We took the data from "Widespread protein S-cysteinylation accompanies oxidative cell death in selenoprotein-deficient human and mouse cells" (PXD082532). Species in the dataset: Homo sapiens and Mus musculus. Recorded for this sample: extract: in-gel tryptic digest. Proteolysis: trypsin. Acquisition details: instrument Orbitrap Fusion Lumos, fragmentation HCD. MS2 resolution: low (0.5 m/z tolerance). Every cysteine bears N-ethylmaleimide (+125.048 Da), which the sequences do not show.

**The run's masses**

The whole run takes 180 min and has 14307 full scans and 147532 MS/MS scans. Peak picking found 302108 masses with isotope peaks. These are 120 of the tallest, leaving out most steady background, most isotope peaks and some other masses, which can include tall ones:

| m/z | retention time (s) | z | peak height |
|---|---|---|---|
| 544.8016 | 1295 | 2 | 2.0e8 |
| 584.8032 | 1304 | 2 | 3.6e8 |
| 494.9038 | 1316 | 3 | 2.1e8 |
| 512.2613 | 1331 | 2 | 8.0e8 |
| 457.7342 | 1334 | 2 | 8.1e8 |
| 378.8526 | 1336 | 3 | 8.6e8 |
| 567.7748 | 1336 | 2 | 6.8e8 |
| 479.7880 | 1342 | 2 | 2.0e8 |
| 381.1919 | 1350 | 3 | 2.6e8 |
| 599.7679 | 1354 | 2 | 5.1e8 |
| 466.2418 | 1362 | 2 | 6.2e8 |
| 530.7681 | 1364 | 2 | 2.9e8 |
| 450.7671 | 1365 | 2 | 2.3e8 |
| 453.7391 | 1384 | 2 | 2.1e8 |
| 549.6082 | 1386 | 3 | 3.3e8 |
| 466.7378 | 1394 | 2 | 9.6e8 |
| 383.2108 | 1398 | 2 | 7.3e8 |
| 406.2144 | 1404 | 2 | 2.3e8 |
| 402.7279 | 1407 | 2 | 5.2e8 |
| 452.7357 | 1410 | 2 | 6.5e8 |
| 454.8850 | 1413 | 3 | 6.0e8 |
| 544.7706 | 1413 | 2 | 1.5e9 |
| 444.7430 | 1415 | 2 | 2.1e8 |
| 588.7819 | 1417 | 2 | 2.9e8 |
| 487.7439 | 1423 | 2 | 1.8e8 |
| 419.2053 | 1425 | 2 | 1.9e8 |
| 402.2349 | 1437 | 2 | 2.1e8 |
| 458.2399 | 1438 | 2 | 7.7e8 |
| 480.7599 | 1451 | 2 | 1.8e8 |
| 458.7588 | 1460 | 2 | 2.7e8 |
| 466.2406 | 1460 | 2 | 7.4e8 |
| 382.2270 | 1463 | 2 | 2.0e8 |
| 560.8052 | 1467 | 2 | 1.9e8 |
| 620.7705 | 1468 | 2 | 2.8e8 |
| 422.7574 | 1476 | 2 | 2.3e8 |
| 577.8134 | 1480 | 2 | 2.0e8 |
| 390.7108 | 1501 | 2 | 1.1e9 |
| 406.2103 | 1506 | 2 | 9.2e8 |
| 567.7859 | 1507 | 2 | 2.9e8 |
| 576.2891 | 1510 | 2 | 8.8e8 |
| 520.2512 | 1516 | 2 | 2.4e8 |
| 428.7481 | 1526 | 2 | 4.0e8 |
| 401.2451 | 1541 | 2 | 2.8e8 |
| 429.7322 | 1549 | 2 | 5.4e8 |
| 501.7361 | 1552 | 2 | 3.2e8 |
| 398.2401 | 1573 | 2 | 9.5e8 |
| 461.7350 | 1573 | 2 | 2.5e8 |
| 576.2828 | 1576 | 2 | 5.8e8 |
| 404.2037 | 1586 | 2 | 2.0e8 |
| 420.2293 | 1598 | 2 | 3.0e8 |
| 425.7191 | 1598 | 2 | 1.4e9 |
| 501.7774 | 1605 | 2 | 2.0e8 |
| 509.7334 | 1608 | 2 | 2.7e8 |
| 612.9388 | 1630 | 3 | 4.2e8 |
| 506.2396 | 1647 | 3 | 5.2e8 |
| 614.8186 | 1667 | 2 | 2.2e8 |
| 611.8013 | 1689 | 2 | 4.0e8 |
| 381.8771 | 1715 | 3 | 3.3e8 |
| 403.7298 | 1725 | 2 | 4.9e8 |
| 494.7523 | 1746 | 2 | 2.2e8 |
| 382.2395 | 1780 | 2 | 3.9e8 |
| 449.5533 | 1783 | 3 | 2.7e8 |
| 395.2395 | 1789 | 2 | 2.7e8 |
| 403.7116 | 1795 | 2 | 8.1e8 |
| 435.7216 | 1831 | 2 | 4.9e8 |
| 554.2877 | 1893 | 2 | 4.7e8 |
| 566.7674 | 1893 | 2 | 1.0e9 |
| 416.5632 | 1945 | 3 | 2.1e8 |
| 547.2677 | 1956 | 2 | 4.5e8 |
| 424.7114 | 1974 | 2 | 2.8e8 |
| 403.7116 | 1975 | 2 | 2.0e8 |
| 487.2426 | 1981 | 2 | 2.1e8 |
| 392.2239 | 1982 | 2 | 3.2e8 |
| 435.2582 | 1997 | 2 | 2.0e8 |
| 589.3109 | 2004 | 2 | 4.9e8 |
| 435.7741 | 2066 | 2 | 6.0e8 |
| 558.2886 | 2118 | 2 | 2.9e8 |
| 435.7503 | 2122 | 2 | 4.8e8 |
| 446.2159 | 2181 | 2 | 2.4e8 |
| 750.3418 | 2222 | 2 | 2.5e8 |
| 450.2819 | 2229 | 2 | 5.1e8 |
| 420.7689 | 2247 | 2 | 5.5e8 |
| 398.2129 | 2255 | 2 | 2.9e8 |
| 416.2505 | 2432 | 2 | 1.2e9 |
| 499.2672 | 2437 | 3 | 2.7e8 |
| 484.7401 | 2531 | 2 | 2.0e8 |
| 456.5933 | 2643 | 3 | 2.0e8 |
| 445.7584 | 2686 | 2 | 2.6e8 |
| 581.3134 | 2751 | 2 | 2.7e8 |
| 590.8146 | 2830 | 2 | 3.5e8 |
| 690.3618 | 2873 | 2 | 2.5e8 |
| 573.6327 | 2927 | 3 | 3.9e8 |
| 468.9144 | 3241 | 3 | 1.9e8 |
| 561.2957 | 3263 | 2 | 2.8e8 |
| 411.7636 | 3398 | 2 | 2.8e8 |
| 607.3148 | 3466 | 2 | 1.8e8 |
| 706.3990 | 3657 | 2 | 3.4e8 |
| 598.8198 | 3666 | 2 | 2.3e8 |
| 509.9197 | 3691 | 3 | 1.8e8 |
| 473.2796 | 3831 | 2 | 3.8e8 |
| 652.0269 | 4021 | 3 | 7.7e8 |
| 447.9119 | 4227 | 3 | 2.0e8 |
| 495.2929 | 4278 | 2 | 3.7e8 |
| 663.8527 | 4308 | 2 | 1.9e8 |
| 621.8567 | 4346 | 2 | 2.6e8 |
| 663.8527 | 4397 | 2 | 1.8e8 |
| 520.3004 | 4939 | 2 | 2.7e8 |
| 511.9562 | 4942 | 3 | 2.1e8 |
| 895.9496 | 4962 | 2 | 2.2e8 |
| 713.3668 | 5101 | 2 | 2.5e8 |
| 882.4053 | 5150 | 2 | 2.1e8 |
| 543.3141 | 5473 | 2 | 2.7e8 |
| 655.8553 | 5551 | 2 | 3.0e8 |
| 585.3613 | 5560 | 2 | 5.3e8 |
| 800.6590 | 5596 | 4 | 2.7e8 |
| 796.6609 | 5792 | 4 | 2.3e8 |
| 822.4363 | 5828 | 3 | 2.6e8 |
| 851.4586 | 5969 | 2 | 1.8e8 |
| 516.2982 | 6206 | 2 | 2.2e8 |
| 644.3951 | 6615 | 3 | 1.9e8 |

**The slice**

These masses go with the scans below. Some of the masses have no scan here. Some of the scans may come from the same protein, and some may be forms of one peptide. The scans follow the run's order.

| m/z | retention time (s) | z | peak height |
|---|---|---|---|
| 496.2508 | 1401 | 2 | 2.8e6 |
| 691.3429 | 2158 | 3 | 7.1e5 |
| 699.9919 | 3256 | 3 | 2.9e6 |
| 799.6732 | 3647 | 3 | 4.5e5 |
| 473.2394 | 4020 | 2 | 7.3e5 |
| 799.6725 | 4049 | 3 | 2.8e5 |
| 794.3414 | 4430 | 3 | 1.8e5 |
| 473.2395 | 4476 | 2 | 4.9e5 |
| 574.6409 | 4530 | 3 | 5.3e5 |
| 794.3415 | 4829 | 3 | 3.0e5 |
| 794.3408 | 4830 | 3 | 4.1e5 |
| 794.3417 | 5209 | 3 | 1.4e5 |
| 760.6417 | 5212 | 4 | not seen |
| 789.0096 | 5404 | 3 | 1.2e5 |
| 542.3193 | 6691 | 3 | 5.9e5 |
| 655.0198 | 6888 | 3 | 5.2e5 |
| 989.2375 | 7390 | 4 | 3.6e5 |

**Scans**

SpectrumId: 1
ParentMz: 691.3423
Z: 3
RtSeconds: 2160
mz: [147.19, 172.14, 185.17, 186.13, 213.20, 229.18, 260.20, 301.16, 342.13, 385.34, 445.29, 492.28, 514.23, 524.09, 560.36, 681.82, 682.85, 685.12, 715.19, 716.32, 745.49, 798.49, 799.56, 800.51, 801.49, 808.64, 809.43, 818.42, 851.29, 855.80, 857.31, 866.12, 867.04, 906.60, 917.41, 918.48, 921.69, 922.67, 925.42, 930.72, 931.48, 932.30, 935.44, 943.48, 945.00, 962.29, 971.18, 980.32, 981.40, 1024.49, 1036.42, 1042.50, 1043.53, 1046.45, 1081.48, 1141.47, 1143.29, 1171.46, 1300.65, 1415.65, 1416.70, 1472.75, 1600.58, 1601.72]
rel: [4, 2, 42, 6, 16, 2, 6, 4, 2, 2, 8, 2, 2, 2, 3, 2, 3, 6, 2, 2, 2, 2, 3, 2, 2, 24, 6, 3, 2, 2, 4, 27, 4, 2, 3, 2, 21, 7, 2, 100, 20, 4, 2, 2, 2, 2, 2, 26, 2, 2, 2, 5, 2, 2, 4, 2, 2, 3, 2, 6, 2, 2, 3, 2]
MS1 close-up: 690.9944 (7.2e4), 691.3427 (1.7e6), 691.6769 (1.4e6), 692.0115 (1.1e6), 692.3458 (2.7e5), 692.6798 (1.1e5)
ID: IVENGQERVEVEEDGELK - almost certain, 99%
From: DnaJ homolog subfamily B member 3 (Dnajb3, O35723, Mus musculus)
Fragment annotation: 147.19 is y1; 185.17 is a2; 213.20 is b2; 260.20 is y2; 342.13 is b3; 682.85 is b12-H2O^2+; 716.32 is y12^2+; 808.64 is y14^2+; 866.12 is y15^2+; 921.69 is y16-H2O^2+; 930.72 is y16^2+; 971.18 is y17-H2O^2+; 980.32 is y17^2+

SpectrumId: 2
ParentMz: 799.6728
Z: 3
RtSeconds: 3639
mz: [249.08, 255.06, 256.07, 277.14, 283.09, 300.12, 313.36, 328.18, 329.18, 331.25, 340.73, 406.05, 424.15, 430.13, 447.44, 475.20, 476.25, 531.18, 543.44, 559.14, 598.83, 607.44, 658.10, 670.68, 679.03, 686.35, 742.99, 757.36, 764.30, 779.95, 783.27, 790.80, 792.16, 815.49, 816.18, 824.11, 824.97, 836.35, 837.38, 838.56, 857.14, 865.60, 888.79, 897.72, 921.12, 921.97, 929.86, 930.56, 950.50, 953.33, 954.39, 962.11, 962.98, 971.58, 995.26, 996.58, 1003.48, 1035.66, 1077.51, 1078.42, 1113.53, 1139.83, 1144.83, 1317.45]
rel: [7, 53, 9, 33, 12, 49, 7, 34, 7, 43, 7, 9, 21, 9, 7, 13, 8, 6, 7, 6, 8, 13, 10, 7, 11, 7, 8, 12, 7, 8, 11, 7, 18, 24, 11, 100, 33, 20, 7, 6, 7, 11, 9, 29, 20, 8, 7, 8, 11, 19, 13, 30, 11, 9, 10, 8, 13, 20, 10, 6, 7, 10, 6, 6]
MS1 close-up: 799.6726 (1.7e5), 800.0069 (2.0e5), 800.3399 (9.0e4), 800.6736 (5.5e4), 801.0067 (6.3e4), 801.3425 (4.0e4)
ID: CVFEM[+15.9949]PNENDKLNDM[+15.9949]EPSK - almost certain, 99%
From: Vesicle-associated membrane protein-associated protein A (VAPA, Q9P0L0, Homo sapiens)
Fragment annotation: 300.12 is a2; 328.18 is b2; 331.25 is y3; 475.20 is b3; 598.83 is y15^3+; 607.44 is y5; 824.11 is y14^2+; 836.35 is y7; 837.38 is y7 13C; 897.72 is y15^2+; 962.11 is y16^2+; 1035.66 is y17^2+; 1077.51 is y9; 1078.42 is y9 13C

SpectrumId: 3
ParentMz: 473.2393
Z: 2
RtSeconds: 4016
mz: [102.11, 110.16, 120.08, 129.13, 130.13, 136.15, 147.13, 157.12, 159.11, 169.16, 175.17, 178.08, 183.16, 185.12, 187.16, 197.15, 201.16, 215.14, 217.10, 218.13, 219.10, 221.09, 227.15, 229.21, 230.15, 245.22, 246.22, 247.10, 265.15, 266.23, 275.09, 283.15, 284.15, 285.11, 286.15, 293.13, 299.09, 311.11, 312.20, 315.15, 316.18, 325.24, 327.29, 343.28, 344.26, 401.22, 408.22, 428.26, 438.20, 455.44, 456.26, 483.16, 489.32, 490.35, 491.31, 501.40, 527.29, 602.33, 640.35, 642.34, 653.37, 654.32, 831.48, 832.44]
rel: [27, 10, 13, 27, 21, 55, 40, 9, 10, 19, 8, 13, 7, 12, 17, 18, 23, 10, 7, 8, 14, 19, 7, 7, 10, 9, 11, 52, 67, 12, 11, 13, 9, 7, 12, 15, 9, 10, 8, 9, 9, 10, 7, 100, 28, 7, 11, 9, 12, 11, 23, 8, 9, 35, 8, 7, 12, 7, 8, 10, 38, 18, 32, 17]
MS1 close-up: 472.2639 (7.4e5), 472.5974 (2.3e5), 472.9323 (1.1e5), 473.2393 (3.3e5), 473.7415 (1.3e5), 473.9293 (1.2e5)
ID: [+42.0106]-SYYFPVK - more likely than not, 65%
From: Splicing factor 3B subunit 3 (SF3B3, Q15393, Homo sapiens), if the peptide is right
Fragment annotation: 102.11 is a1; 120.08 is imm(F); 129.13 is y1-H2O; 136.15 is imm(Y); 147.13 is y1; 229.21 is y2-NH3; 246.22 is y2; 265.15 is a2; 275.09 is b2-H2O; 293.13 is b2; 325.24 is y3-H2O; 327.29 is y5^2+; 343.28 is y3; 428.26 is a3; 438.20 is b3-H2O; 456.26 is b3; 490.35 is y4; 491.31 is y4 13C; 653.37 is y5; 654.32 is y5 13C

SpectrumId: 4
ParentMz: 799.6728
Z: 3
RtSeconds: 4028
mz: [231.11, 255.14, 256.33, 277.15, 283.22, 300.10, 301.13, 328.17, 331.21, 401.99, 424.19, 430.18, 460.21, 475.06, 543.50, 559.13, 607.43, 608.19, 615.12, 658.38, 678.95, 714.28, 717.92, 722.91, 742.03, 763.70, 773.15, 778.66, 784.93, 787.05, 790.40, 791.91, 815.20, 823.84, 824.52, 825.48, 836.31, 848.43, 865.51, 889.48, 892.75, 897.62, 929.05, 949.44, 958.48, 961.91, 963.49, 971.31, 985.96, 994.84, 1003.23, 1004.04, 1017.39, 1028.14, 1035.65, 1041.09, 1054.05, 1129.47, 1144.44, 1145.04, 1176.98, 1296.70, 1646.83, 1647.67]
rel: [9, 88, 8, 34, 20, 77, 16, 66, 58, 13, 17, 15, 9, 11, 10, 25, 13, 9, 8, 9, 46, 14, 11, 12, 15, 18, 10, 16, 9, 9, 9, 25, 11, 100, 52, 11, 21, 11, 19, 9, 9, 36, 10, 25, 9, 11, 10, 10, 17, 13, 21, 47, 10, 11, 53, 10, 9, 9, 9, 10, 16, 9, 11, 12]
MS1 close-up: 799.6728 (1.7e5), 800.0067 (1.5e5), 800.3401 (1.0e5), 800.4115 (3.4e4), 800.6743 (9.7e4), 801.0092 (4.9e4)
Same precursor as scan 2, but 6 min later. Recurring here: that scan's b2, y3, y5, y7, y14^2+, y15^2+, y16^2+ and y17^2+.
ID: CVFEM[+15.9949]PNENDKLNDM[+15.9949]EPSK - almost certain, 99%
From: Vesicle-associated membrane protein-associated protein A (VAPA, Q9P0L0, Homo sapiens)
Fragment annotation: 300.10 is a2; 328.17 is b2; 331.21 is y3; 460.21 is y4; 475.06 is b3 or y8^2+; 607.43 is y5; 823.84 is y14^2+; 836.31 is y7; 848.43 is b6; 897.62 is y15^2+; 949.44 is y8; 961.91 is y16^2+; 1035.65 is y17^2+; 1646.83 is y14; 1647.67 is y14 13C

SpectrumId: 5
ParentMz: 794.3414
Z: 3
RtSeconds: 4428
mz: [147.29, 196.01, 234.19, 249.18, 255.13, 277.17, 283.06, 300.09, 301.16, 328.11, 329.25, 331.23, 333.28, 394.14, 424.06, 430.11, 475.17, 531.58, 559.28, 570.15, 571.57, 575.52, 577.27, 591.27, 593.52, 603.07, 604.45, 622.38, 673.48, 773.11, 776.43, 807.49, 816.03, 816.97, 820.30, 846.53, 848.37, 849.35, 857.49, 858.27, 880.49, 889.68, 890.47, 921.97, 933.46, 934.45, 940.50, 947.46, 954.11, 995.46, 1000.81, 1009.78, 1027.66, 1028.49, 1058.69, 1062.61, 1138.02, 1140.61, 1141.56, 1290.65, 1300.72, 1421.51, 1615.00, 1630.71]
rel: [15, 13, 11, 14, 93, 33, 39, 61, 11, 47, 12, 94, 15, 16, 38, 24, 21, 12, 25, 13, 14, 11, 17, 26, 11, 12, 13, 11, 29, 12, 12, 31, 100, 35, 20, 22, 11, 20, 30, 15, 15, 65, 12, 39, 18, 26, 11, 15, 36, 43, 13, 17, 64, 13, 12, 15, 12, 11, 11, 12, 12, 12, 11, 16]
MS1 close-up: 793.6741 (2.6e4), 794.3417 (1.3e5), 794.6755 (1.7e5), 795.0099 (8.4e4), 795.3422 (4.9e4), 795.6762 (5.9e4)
Relative to scan 2, this peptide measures about 15.99 Da lighter. Recurring here: that scan's b2, b3 and y3. Moved by the same mass, divided by the ion's charge: scan 2's y5 to 591.27, y7 to 820.30, y14^2+ to 816.03, y15^2+ to 889.68, y15^3+ to 593.52.
ID: CVFEM[+15.9949]PNENDKLNDMEPSK - almost certain, 99%
From: Vesicle-associated membrane protein-associated protein A (VAPA, Q9P0L0, Homo sapiens)
Fragment annotation: 234.19 is y2; 300.09 is a2; 328.11 is b2; 331.23 is y3; 475.17 is b3; 531.58 is y9^2+; 591.27 is y5; 593.52 is y15^3+; 603.07 is b9^2+; 816.03 is y14^2+; 820.30 is y7; 848.37 is b6; 880.49 is y15-H2O^2+; 889.68 is y15^2+; 933.46 is y8; 954.11 is y16^2+; 1027.66 is y17^2+; 1290.65 is y11; 1630.71 is y14

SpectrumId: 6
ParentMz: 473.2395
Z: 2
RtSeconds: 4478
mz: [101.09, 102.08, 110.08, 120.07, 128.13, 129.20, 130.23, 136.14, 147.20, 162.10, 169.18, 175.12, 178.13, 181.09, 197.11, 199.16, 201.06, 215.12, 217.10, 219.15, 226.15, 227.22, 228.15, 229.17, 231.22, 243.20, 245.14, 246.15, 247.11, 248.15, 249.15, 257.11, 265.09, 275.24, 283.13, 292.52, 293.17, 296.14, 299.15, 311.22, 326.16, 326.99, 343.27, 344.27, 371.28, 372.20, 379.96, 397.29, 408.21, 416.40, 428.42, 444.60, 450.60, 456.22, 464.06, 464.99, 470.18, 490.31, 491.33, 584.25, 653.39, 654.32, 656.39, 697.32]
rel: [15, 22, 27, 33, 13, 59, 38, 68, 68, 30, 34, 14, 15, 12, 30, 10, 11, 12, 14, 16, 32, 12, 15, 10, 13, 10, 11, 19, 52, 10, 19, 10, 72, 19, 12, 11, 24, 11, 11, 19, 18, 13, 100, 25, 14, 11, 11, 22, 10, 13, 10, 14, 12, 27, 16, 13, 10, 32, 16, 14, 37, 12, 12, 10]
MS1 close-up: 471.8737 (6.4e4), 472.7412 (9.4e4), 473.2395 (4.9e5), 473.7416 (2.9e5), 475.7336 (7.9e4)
ID: [+42.0106]-SYYFPVK - more likely than not, 80%
From: Splicing factor 3B subunit 3 (SF3B3, Q15393, Homo sapiens), if the peptide is right
Fragment annotation: 102.08 is a1; 120.07 is imm(F); 129.20 is y1-H2O; 136.14 is imm(Y); 147.20 is y1; 246.15 is y2; 265.09 is a2; 293.17 is b2; 343.27 is y3; 456.22 is b3; 490.31 is y4; 653.39 is y5; 654.32 is y5 13C

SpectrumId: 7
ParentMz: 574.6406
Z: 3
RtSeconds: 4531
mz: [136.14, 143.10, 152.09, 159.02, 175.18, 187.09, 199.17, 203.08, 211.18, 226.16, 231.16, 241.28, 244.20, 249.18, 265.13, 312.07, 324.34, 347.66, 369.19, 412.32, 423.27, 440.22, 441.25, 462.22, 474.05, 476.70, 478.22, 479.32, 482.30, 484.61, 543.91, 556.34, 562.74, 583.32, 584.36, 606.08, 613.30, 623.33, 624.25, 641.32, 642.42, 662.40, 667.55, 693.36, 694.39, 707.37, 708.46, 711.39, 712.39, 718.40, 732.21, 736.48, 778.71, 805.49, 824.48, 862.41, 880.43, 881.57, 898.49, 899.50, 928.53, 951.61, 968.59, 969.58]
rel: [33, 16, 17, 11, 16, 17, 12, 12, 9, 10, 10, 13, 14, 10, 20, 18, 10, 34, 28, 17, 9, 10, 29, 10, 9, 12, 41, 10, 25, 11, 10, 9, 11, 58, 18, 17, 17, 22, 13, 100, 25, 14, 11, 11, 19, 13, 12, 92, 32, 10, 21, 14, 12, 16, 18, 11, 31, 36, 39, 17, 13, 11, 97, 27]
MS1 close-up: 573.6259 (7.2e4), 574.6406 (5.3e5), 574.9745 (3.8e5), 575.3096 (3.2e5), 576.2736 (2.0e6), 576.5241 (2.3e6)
ID: [+42.0106]-HIANYISGIQTIGHR - about even, 45%
From: Splicing factor 3B subunit 3 (SF3B3, Q15393, Homo sapiens), if the peptide is right
Fragment annotation: 136.14 is imm(Y); 152.09 is a1; 175.18 is y1; 265.13 is a2; 369.19 is y3; 478.22 is b4; 479.32 is b4 13C; 482.30 is y4; 583.32 is y5; 584.36 is y5 13C; 613.30 is a5; 623.33 is b5-H2O or y11^2+; 641.32 is b5; 642.42 is b5 13C; 693.36 is y6-H2O; 694.39 is y6-NH3; 711.39 is y6; 712.39 is y6 13C; 824.48 is y7; 880.43 is b8-H2O; 881.57 is y8; 898.49 is b8; 899.50 is b8 13C; 968.59 is y9; 969.58 is y9 13C

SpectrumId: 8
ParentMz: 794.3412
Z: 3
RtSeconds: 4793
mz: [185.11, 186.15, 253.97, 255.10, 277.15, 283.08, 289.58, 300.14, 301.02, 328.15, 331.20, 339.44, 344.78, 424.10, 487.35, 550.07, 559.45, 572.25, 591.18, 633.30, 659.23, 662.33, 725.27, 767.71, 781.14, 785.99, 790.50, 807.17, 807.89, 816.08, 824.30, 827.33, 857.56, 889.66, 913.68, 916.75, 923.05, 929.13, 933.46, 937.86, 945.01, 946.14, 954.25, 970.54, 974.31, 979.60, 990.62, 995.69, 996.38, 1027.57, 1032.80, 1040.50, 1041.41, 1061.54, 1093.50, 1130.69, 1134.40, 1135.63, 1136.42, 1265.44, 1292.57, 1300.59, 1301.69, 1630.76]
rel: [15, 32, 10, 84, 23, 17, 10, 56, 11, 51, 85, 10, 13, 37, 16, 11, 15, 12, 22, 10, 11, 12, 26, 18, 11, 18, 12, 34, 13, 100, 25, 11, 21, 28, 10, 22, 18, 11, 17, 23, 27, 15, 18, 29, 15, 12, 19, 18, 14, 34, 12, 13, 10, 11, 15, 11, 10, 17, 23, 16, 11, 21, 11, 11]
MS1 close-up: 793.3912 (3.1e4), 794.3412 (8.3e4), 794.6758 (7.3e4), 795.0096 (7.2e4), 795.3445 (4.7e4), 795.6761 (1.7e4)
Same precursor as scan 5, but 6 min later. Shared peaks include that scan's y3, y5, y8, y14, y14^2+, y15^2+, y16^2+ and y17^2+.
ID: CVFEM[+15.9949]PNENDKLNDMEPSK - almost certain, 99%
From: Vesicle-associated membrane protein-associated protein A (VAPA, Q9P0L0, Homo sapiens)
Fragment annotation: 300.14 is a2; 328.15 is b2; 331.20 is y3; 591.18 is y5; 725.27 is b11^2+; 767.71 is y13^2+; 807.17 is y14-H2O^2+; 816.08 is y14^2+; 889.66 is y15^2+; 933.46 is y8; 954.25 is y16^2+; 1027.57 is y17^2+; 1061.54 is y9; 1630.76 is y14

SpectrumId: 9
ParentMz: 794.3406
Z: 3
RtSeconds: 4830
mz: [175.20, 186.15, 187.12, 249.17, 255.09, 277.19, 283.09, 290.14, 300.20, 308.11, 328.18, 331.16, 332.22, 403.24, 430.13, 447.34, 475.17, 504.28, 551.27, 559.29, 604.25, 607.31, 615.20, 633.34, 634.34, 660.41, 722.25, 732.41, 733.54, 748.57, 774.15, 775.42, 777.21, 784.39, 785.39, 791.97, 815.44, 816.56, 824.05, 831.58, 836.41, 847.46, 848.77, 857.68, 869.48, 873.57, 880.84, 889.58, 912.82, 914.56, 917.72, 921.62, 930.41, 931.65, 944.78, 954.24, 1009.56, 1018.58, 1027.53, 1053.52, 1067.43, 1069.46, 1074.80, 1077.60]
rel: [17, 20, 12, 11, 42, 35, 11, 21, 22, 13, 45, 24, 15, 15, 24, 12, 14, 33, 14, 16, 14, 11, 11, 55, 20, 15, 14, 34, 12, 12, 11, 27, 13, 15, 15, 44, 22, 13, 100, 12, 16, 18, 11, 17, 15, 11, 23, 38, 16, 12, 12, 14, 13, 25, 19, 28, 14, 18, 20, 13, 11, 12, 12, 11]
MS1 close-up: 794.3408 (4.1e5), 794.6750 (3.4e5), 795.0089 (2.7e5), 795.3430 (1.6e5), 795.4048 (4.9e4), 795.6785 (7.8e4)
The same precursor as scan 8. A modification may sit on another residue here, which would move the fragments between the two sites. Recurring here: scan 8's b2, y3, y15^2+, y16^2+ and y17^2+.
ID: CVFEMPNENDKLNDM[+15.9949]EPSK - almost certain, 99%
From: Vesicle-associated membrane protein-associated protein A (VAPA, Q9P0L0, Homo sapiens)
Fragment annotation: 300.20 is a2; 328.18 is b2; 331.16 is y3; 475.17 is b3; 604.25 is b4; 607.31 is y5; 722.25 is y6; 775.42 is y13^2+; 824.05 is y14^2+; 836.41 is y7; 889.58 is y15^2+; 954.24 is y16^2+; 1027.53 is y17^2+; 1074.80 is b17^2+; 1077.60 is y9

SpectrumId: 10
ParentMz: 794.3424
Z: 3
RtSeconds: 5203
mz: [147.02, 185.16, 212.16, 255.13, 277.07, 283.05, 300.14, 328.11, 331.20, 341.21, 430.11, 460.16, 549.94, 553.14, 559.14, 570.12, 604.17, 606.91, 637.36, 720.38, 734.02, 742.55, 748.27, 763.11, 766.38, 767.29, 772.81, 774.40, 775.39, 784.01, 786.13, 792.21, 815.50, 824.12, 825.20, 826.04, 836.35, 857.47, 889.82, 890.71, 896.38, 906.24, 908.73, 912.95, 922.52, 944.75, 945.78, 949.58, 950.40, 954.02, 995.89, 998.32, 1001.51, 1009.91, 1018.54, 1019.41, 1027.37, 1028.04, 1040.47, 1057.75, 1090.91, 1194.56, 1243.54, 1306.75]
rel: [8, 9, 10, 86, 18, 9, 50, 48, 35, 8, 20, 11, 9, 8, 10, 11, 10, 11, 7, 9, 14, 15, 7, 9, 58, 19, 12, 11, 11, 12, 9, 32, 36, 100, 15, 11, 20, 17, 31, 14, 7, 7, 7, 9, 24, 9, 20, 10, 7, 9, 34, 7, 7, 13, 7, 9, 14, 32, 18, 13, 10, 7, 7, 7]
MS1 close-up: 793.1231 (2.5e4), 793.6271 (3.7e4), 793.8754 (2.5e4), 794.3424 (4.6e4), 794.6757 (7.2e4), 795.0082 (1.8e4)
Same precursor as scan 5, but 13 min later. A modification may sit on another residue here, which would move the fragments between the two sites. Recurring here: that scan's b2, y3, y15^2+, y16^2+ and y17^2+.
ID: CVFEMPNENDKLNDM[+15.9949]EPSK - almost certain, 99%
From: Vesicle-associated membrane protein-associated protein A (VAPA, Q9P0L0, Homo sapiens)
Fragment annotation: 147.02 is y1; 300.14 is a2; 328.11 is b2; 331.20 is y3; 460.16 is y4; 549.94 is y14^3+; 604.17 is b4; 766.38 is y13-H2O^2+; 775.39 is y13^2+; 824.12 is y14^2+; 836.35 is y7; 889.82 is y15^2+; 949.58 is y8; 950.40 is y8 13C; 954.02 is y16^2+; 1018.54 is y17-H2O^2+; 1027.37 is y17^2+; 1306.75 is y11

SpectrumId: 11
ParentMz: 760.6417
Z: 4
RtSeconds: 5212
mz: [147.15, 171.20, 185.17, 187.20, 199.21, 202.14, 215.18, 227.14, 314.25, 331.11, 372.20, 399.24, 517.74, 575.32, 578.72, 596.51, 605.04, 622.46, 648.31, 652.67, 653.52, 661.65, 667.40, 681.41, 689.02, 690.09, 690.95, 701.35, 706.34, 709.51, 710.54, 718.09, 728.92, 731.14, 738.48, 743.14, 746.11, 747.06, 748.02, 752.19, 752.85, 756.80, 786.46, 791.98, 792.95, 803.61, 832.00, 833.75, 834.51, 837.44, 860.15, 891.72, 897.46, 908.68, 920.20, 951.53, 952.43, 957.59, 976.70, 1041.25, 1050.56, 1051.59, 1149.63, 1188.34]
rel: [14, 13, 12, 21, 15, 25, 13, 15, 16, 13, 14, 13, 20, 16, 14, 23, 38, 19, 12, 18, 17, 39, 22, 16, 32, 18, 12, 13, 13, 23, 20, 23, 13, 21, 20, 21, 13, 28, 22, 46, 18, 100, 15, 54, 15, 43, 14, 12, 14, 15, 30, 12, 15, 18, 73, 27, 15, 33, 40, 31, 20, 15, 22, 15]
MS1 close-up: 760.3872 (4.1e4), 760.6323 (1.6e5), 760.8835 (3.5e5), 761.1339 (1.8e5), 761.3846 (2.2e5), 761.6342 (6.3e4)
ID: [+42.0106]-KFVIHPESNNLIIIETDHNAYTEATK - highly likely, 85%
From: Splicing factor 3B subunit 3 (SF3B3, Q15393, Homo sapiens)
Fragment annotation: 147.15 is y1; 171.20 is b1; 399.24 is b3-H2O; 517.74 is y9^2+; 575.32 is y10^2+; 605.04 is b10^2+; 661.65 is b11^2+; 667.40 is b5; 718.09 is b12^2+; 747.06 is y13^2+; 791.98 is y21^3+; 803.61 is y14^2+; 860.15 is y15^2+; 897.46 is y8; 957.59 is y25^3+; 1149.63 is y10

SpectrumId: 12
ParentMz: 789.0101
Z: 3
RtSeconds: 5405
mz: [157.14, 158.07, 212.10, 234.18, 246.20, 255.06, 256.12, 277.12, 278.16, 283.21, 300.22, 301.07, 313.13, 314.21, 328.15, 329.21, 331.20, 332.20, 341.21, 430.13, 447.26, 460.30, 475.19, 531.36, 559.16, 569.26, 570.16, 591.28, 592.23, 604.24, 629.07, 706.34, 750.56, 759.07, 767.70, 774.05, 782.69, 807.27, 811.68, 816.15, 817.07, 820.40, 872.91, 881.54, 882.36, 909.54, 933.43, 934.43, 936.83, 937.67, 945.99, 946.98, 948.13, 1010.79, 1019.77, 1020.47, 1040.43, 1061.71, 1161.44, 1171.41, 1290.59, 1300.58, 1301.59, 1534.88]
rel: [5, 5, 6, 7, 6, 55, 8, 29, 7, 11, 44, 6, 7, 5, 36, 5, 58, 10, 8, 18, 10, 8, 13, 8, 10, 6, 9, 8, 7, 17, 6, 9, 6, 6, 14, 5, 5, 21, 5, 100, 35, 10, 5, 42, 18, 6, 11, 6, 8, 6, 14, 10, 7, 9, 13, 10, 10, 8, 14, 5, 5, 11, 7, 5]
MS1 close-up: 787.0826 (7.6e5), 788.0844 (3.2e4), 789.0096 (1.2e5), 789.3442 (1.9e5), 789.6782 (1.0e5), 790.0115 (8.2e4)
Against scan 9, this peptide measures about 15.99 Da lighter. The peaks in common include scan 9's b2, b3, b4 and y3. Shifted by that mass, divided by the ion's charge: scan 9's y5 to 591.28, y6 to 706.34, y7 to 820.40, y13^2+ to 767.70, y14^2+ to 816.15.
ID: CVFEMPNENDKLNDMEPSK - almost certain, 99%
From: Vesicle-associated membrane protein-associated protein A (VAPA, Q9P0L0, Homo sapiens)
Fragment annotation: 234.18 is y2; 300.22 is a2; 313.13 is y3-H2O; 328.15 is b2; 331.20 is y3; 447.26 is a3; 460.30 is y4; 475.19 is b3; 531.36 is y9^2+; 591.28 is y5; 604.24 is b4; 706.34 is y6; 767.70 is y13^2+; 816.15 is y14^2+; 820.40 is y7; 881.54 is y15^2+; 933.43 is y8; 934.43 is y8 13C; 936.83 is y16-H2O^2+; 945.99 is y16^2+; 1019.77 is y17^2+; 1161.44 is a9; 1171.41 is b9-H2O; 1290.59 is y11

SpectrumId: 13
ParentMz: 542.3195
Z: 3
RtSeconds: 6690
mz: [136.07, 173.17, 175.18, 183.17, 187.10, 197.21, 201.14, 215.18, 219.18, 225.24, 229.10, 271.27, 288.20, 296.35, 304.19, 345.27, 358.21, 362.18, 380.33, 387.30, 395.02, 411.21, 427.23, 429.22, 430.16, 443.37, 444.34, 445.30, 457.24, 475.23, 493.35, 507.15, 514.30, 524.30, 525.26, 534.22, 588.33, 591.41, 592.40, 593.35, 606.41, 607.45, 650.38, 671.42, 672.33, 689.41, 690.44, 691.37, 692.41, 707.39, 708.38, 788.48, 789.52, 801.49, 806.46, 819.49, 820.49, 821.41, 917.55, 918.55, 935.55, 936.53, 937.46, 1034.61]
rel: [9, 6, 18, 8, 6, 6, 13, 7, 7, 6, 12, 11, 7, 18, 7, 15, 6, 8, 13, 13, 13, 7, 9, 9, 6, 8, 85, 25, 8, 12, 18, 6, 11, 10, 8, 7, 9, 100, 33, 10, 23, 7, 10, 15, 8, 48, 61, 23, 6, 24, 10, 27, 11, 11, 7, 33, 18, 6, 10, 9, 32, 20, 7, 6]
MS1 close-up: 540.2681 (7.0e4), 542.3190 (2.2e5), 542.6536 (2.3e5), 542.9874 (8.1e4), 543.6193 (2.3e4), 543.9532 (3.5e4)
ID: [+42.0106]-VHTLLTVEVFGVIR - more likely than not, 75%
From: Splicing factor 3B subunit 3 (SF3B3, Q15393, Homo sapiens), if the peptide is right
Fragment annotation: 175.18 is y1; 271.27 is y2-NH3; 288.20 is y2; 296.35 is y5^2+; 362.18 is b3-H2O; 380.33 is b3; 387.30 is y3; 395.02 is b7-H2O^2+; 444.34 is y4; 445.30 is y4 13C; 475.23 is b4-H2O; 493.35 is b4; 588.33 is b5-H2O; 591.41 is y5; 592.40 is y5 13C; 606.41 is b5; 607.45 is b5 13C; 689.41 is b6-H2O; 690.44 is y6; 691.37 is y6 13C; 707.39 is b6; 708.38 is b6 13C; 788.48 is b7-H2O; 789.52 is b7-H2O 13C; 801.49 is y7-H2O; 806.46 is b7; 819.49 is y7; 820.49 is y7 13C; 917.55 is b8-H2O; 935.55 is b8; 936.53 is b8 13C; 1034.61 is b9

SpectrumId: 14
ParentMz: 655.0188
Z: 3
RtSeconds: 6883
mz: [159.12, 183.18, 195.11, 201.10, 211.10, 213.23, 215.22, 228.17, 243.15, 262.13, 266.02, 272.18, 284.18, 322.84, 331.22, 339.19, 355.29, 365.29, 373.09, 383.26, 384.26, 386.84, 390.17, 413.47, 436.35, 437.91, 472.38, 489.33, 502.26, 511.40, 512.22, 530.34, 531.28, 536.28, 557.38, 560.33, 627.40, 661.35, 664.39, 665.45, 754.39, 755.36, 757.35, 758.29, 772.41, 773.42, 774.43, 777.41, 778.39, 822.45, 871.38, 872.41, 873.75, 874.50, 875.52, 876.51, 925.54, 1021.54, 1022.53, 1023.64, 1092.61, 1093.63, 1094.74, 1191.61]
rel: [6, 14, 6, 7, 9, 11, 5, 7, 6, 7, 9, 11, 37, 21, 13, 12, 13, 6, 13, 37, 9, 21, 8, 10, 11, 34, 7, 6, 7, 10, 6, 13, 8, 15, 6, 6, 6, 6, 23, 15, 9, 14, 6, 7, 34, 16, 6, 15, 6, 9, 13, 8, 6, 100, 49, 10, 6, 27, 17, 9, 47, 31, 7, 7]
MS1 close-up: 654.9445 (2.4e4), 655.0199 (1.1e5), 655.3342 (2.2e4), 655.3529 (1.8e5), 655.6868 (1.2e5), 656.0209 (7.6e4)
ID: [+42.0106]-LGAVFNQVAFPLQYTPR - more likely than not, 65%
From: Splicing factor 3B subunit 3 (SF3B3, Q15393, Homo sapiens), if the peptide is right
Fragment annotation: 195.11 is b2-H2O; 213.23 is b2; 272.18 is y2; 284.18 is b3; 322.84 is b6^2+; 355.29 is a4 or y3-H2O; 365.29 is b4-H2O; 373.09 is y3; 383.26 is b4; 384.26 is b4 13C; 386.84 is b7^2+; 436.35 is b8^2+; 437.91 is y7^2+; 511.40 is y8^2+; 530.34 is b5; 536.28 is y4; 627.40 is b6-NH3; 664.39 is y5; 754.39 is b7-H2O; 755.36 is b7-NH3; 772.41 is b7; 773.42 is b7 13C; 777.41 is y6; 778.39 is y6 13C; 871.38 is b8; 872.41 is b8 13C; 874.50 is y7; 875.52 is y7 13C; 925.54 is b9-NH3; 1021.54 is y8; 1022.53 is y8 13C; 1092.61 is y9; 1093.63 is y9 13C; 1191.61 is y10

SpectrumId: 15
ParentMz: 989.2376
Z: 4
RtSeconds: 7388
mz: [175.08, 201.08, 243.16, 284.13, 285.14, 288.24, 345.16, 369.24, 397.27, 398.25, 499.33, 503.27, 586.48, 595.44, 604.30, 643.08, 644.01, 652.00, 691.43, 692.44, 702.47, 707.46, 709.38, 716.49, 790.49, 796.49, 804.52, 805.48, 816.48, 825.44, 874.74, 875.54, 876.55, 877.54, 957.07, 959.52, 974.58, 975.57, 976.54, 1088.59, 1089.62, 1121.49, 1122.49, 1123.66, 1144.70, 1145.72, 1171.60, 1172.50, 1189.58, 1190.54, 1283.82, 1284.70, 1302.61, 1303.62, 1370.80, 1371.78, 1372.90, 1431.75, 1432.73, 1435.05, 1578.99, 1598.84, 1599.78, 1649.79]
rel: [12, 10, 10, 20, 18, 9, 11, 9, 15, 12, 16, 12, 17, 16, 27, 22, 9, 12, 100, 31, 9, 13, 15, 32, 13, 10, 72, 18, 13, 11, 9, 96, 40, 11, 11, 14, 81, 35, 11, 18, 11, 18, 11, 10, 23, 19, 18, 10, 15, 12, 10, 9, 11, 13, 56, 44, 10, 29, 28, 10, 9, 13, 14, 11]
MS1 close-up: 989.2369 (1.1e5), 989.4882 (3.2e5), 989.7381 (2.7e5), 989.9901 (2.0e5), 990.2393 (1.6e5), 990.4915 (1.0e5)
ID: FHLTPLSYETLEFASGFASEQCPEGIVAISTNTLR - almost certain, 99%
From: Splicing factor 3B subunit 3 (SF3B3, Q15393, Homo sapiens)
Fragment annotation: 175.08 is y1; 288.24 is y2; 499.33 is b4; 503.27 is y4; 595.44 is b10^2+; 604.30 is y5; 652.00 is b11^2+; 691.43 is y6; 692.44 is y6 13C; 709.38 is b6; 716.49 is b12^2+; 796.49 is b7; 804.52 is y7; 805.48 is y7 13C; 825.44 is b14^2+; 875.54 is y8; 876.55 is y8 13C; 959.52 is b8; 974.58 is y9; 975.57 is y9 13C; 1088.59 is b9; 1089.62 is b9 13C; 1144.70 is y11; 1145.72 is y11 13C; 1171.60 is b10-H2O; 1172.50 is b10-H2O 13C; 1189.58 is b10; 1190.54 is b10 13C; 1283.82 is b22-H2O^2+; 1302.61 is b11; 1370.80 is y13; 1371.78 is y13 13C; 1431.75 is b12; 1432.73 is b12 13C; 1598.84 is y14; 1599.78 is y14 13C; 1649.79 is b14

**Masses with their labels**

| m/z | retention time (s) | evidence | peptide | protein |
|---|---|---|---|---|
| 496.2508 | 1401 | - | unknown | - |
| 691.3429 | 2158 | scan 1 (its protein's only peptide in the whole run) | IVENGQERVEVEEDGELK | Dnajb3 (rests on one peptide) |
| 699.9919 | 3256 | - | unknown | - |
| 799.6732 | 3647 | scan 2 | CVFEM[+15.9949]PNENDKLNDM[+15.9949]EPSK | VAPA |
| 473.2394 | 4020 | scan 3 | [+42.0106]-SYYFPVK (uncertain) | SF3B3, if the peptide is right |
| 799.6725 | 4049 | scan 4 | CVFEM[+15.9949]PNENDKLNDM[+15.9949]EPSK | VAPA |
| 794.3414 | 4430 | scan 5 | CVFEM[+15.9949]PNENDKLNDMEPSK | VAPA |
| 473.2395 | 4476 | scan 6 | [+42.0106]-SYYFPVK (uncertain) | SF3B3, if the peptide is right |
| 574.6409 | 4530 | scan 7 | [+42.0106]-HIANYISGIQTIGHR (only a guess) | SF3B3, if the peptide is right |
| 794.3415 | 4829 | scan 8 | CVFEM[+15.9949]PNENDKLNDMEPSK | VAPA |
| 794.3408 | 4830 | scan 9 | CVFEMPNENDKLNDM[+15.9949]EPSK | VAPA |
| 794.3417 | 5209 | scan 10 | CVFEMPNENDKLNDM[+15.9949]EPSK | VAPA |
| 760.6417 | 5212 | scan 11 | [+42.0106]-KFVIHPESNNLIIIETDHNAYTEATK | SF3B3 |
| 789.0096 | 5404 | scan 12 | CVFEMPNENDKLNDMEPSK | VAPA |
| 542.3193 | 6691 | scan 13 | [+42.0106]-VHTLLTVEVFGVIR (uncertain) | SF3B3, if the peptide is right |
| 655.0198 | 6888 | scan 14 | [+42.0106]-LGAVFNQVAFPLQYTPR (uncertain) | SF3B3, if the peptide is right |
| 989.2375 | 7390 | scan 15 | FHLTPLSYETLEFASGFASEQCPEGIVAISTNTLR | SF3B3 |

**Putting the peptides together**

- Scans 11 and 15: 2 peptides of Splicing factor 3B subunit 3 (SF3B3, Q15393, Homo sapiens). These scans cover residues 729-763 and 787-812 of its 1217 residues. Scans 3, 6, 7, 13 and 14 may belong here too.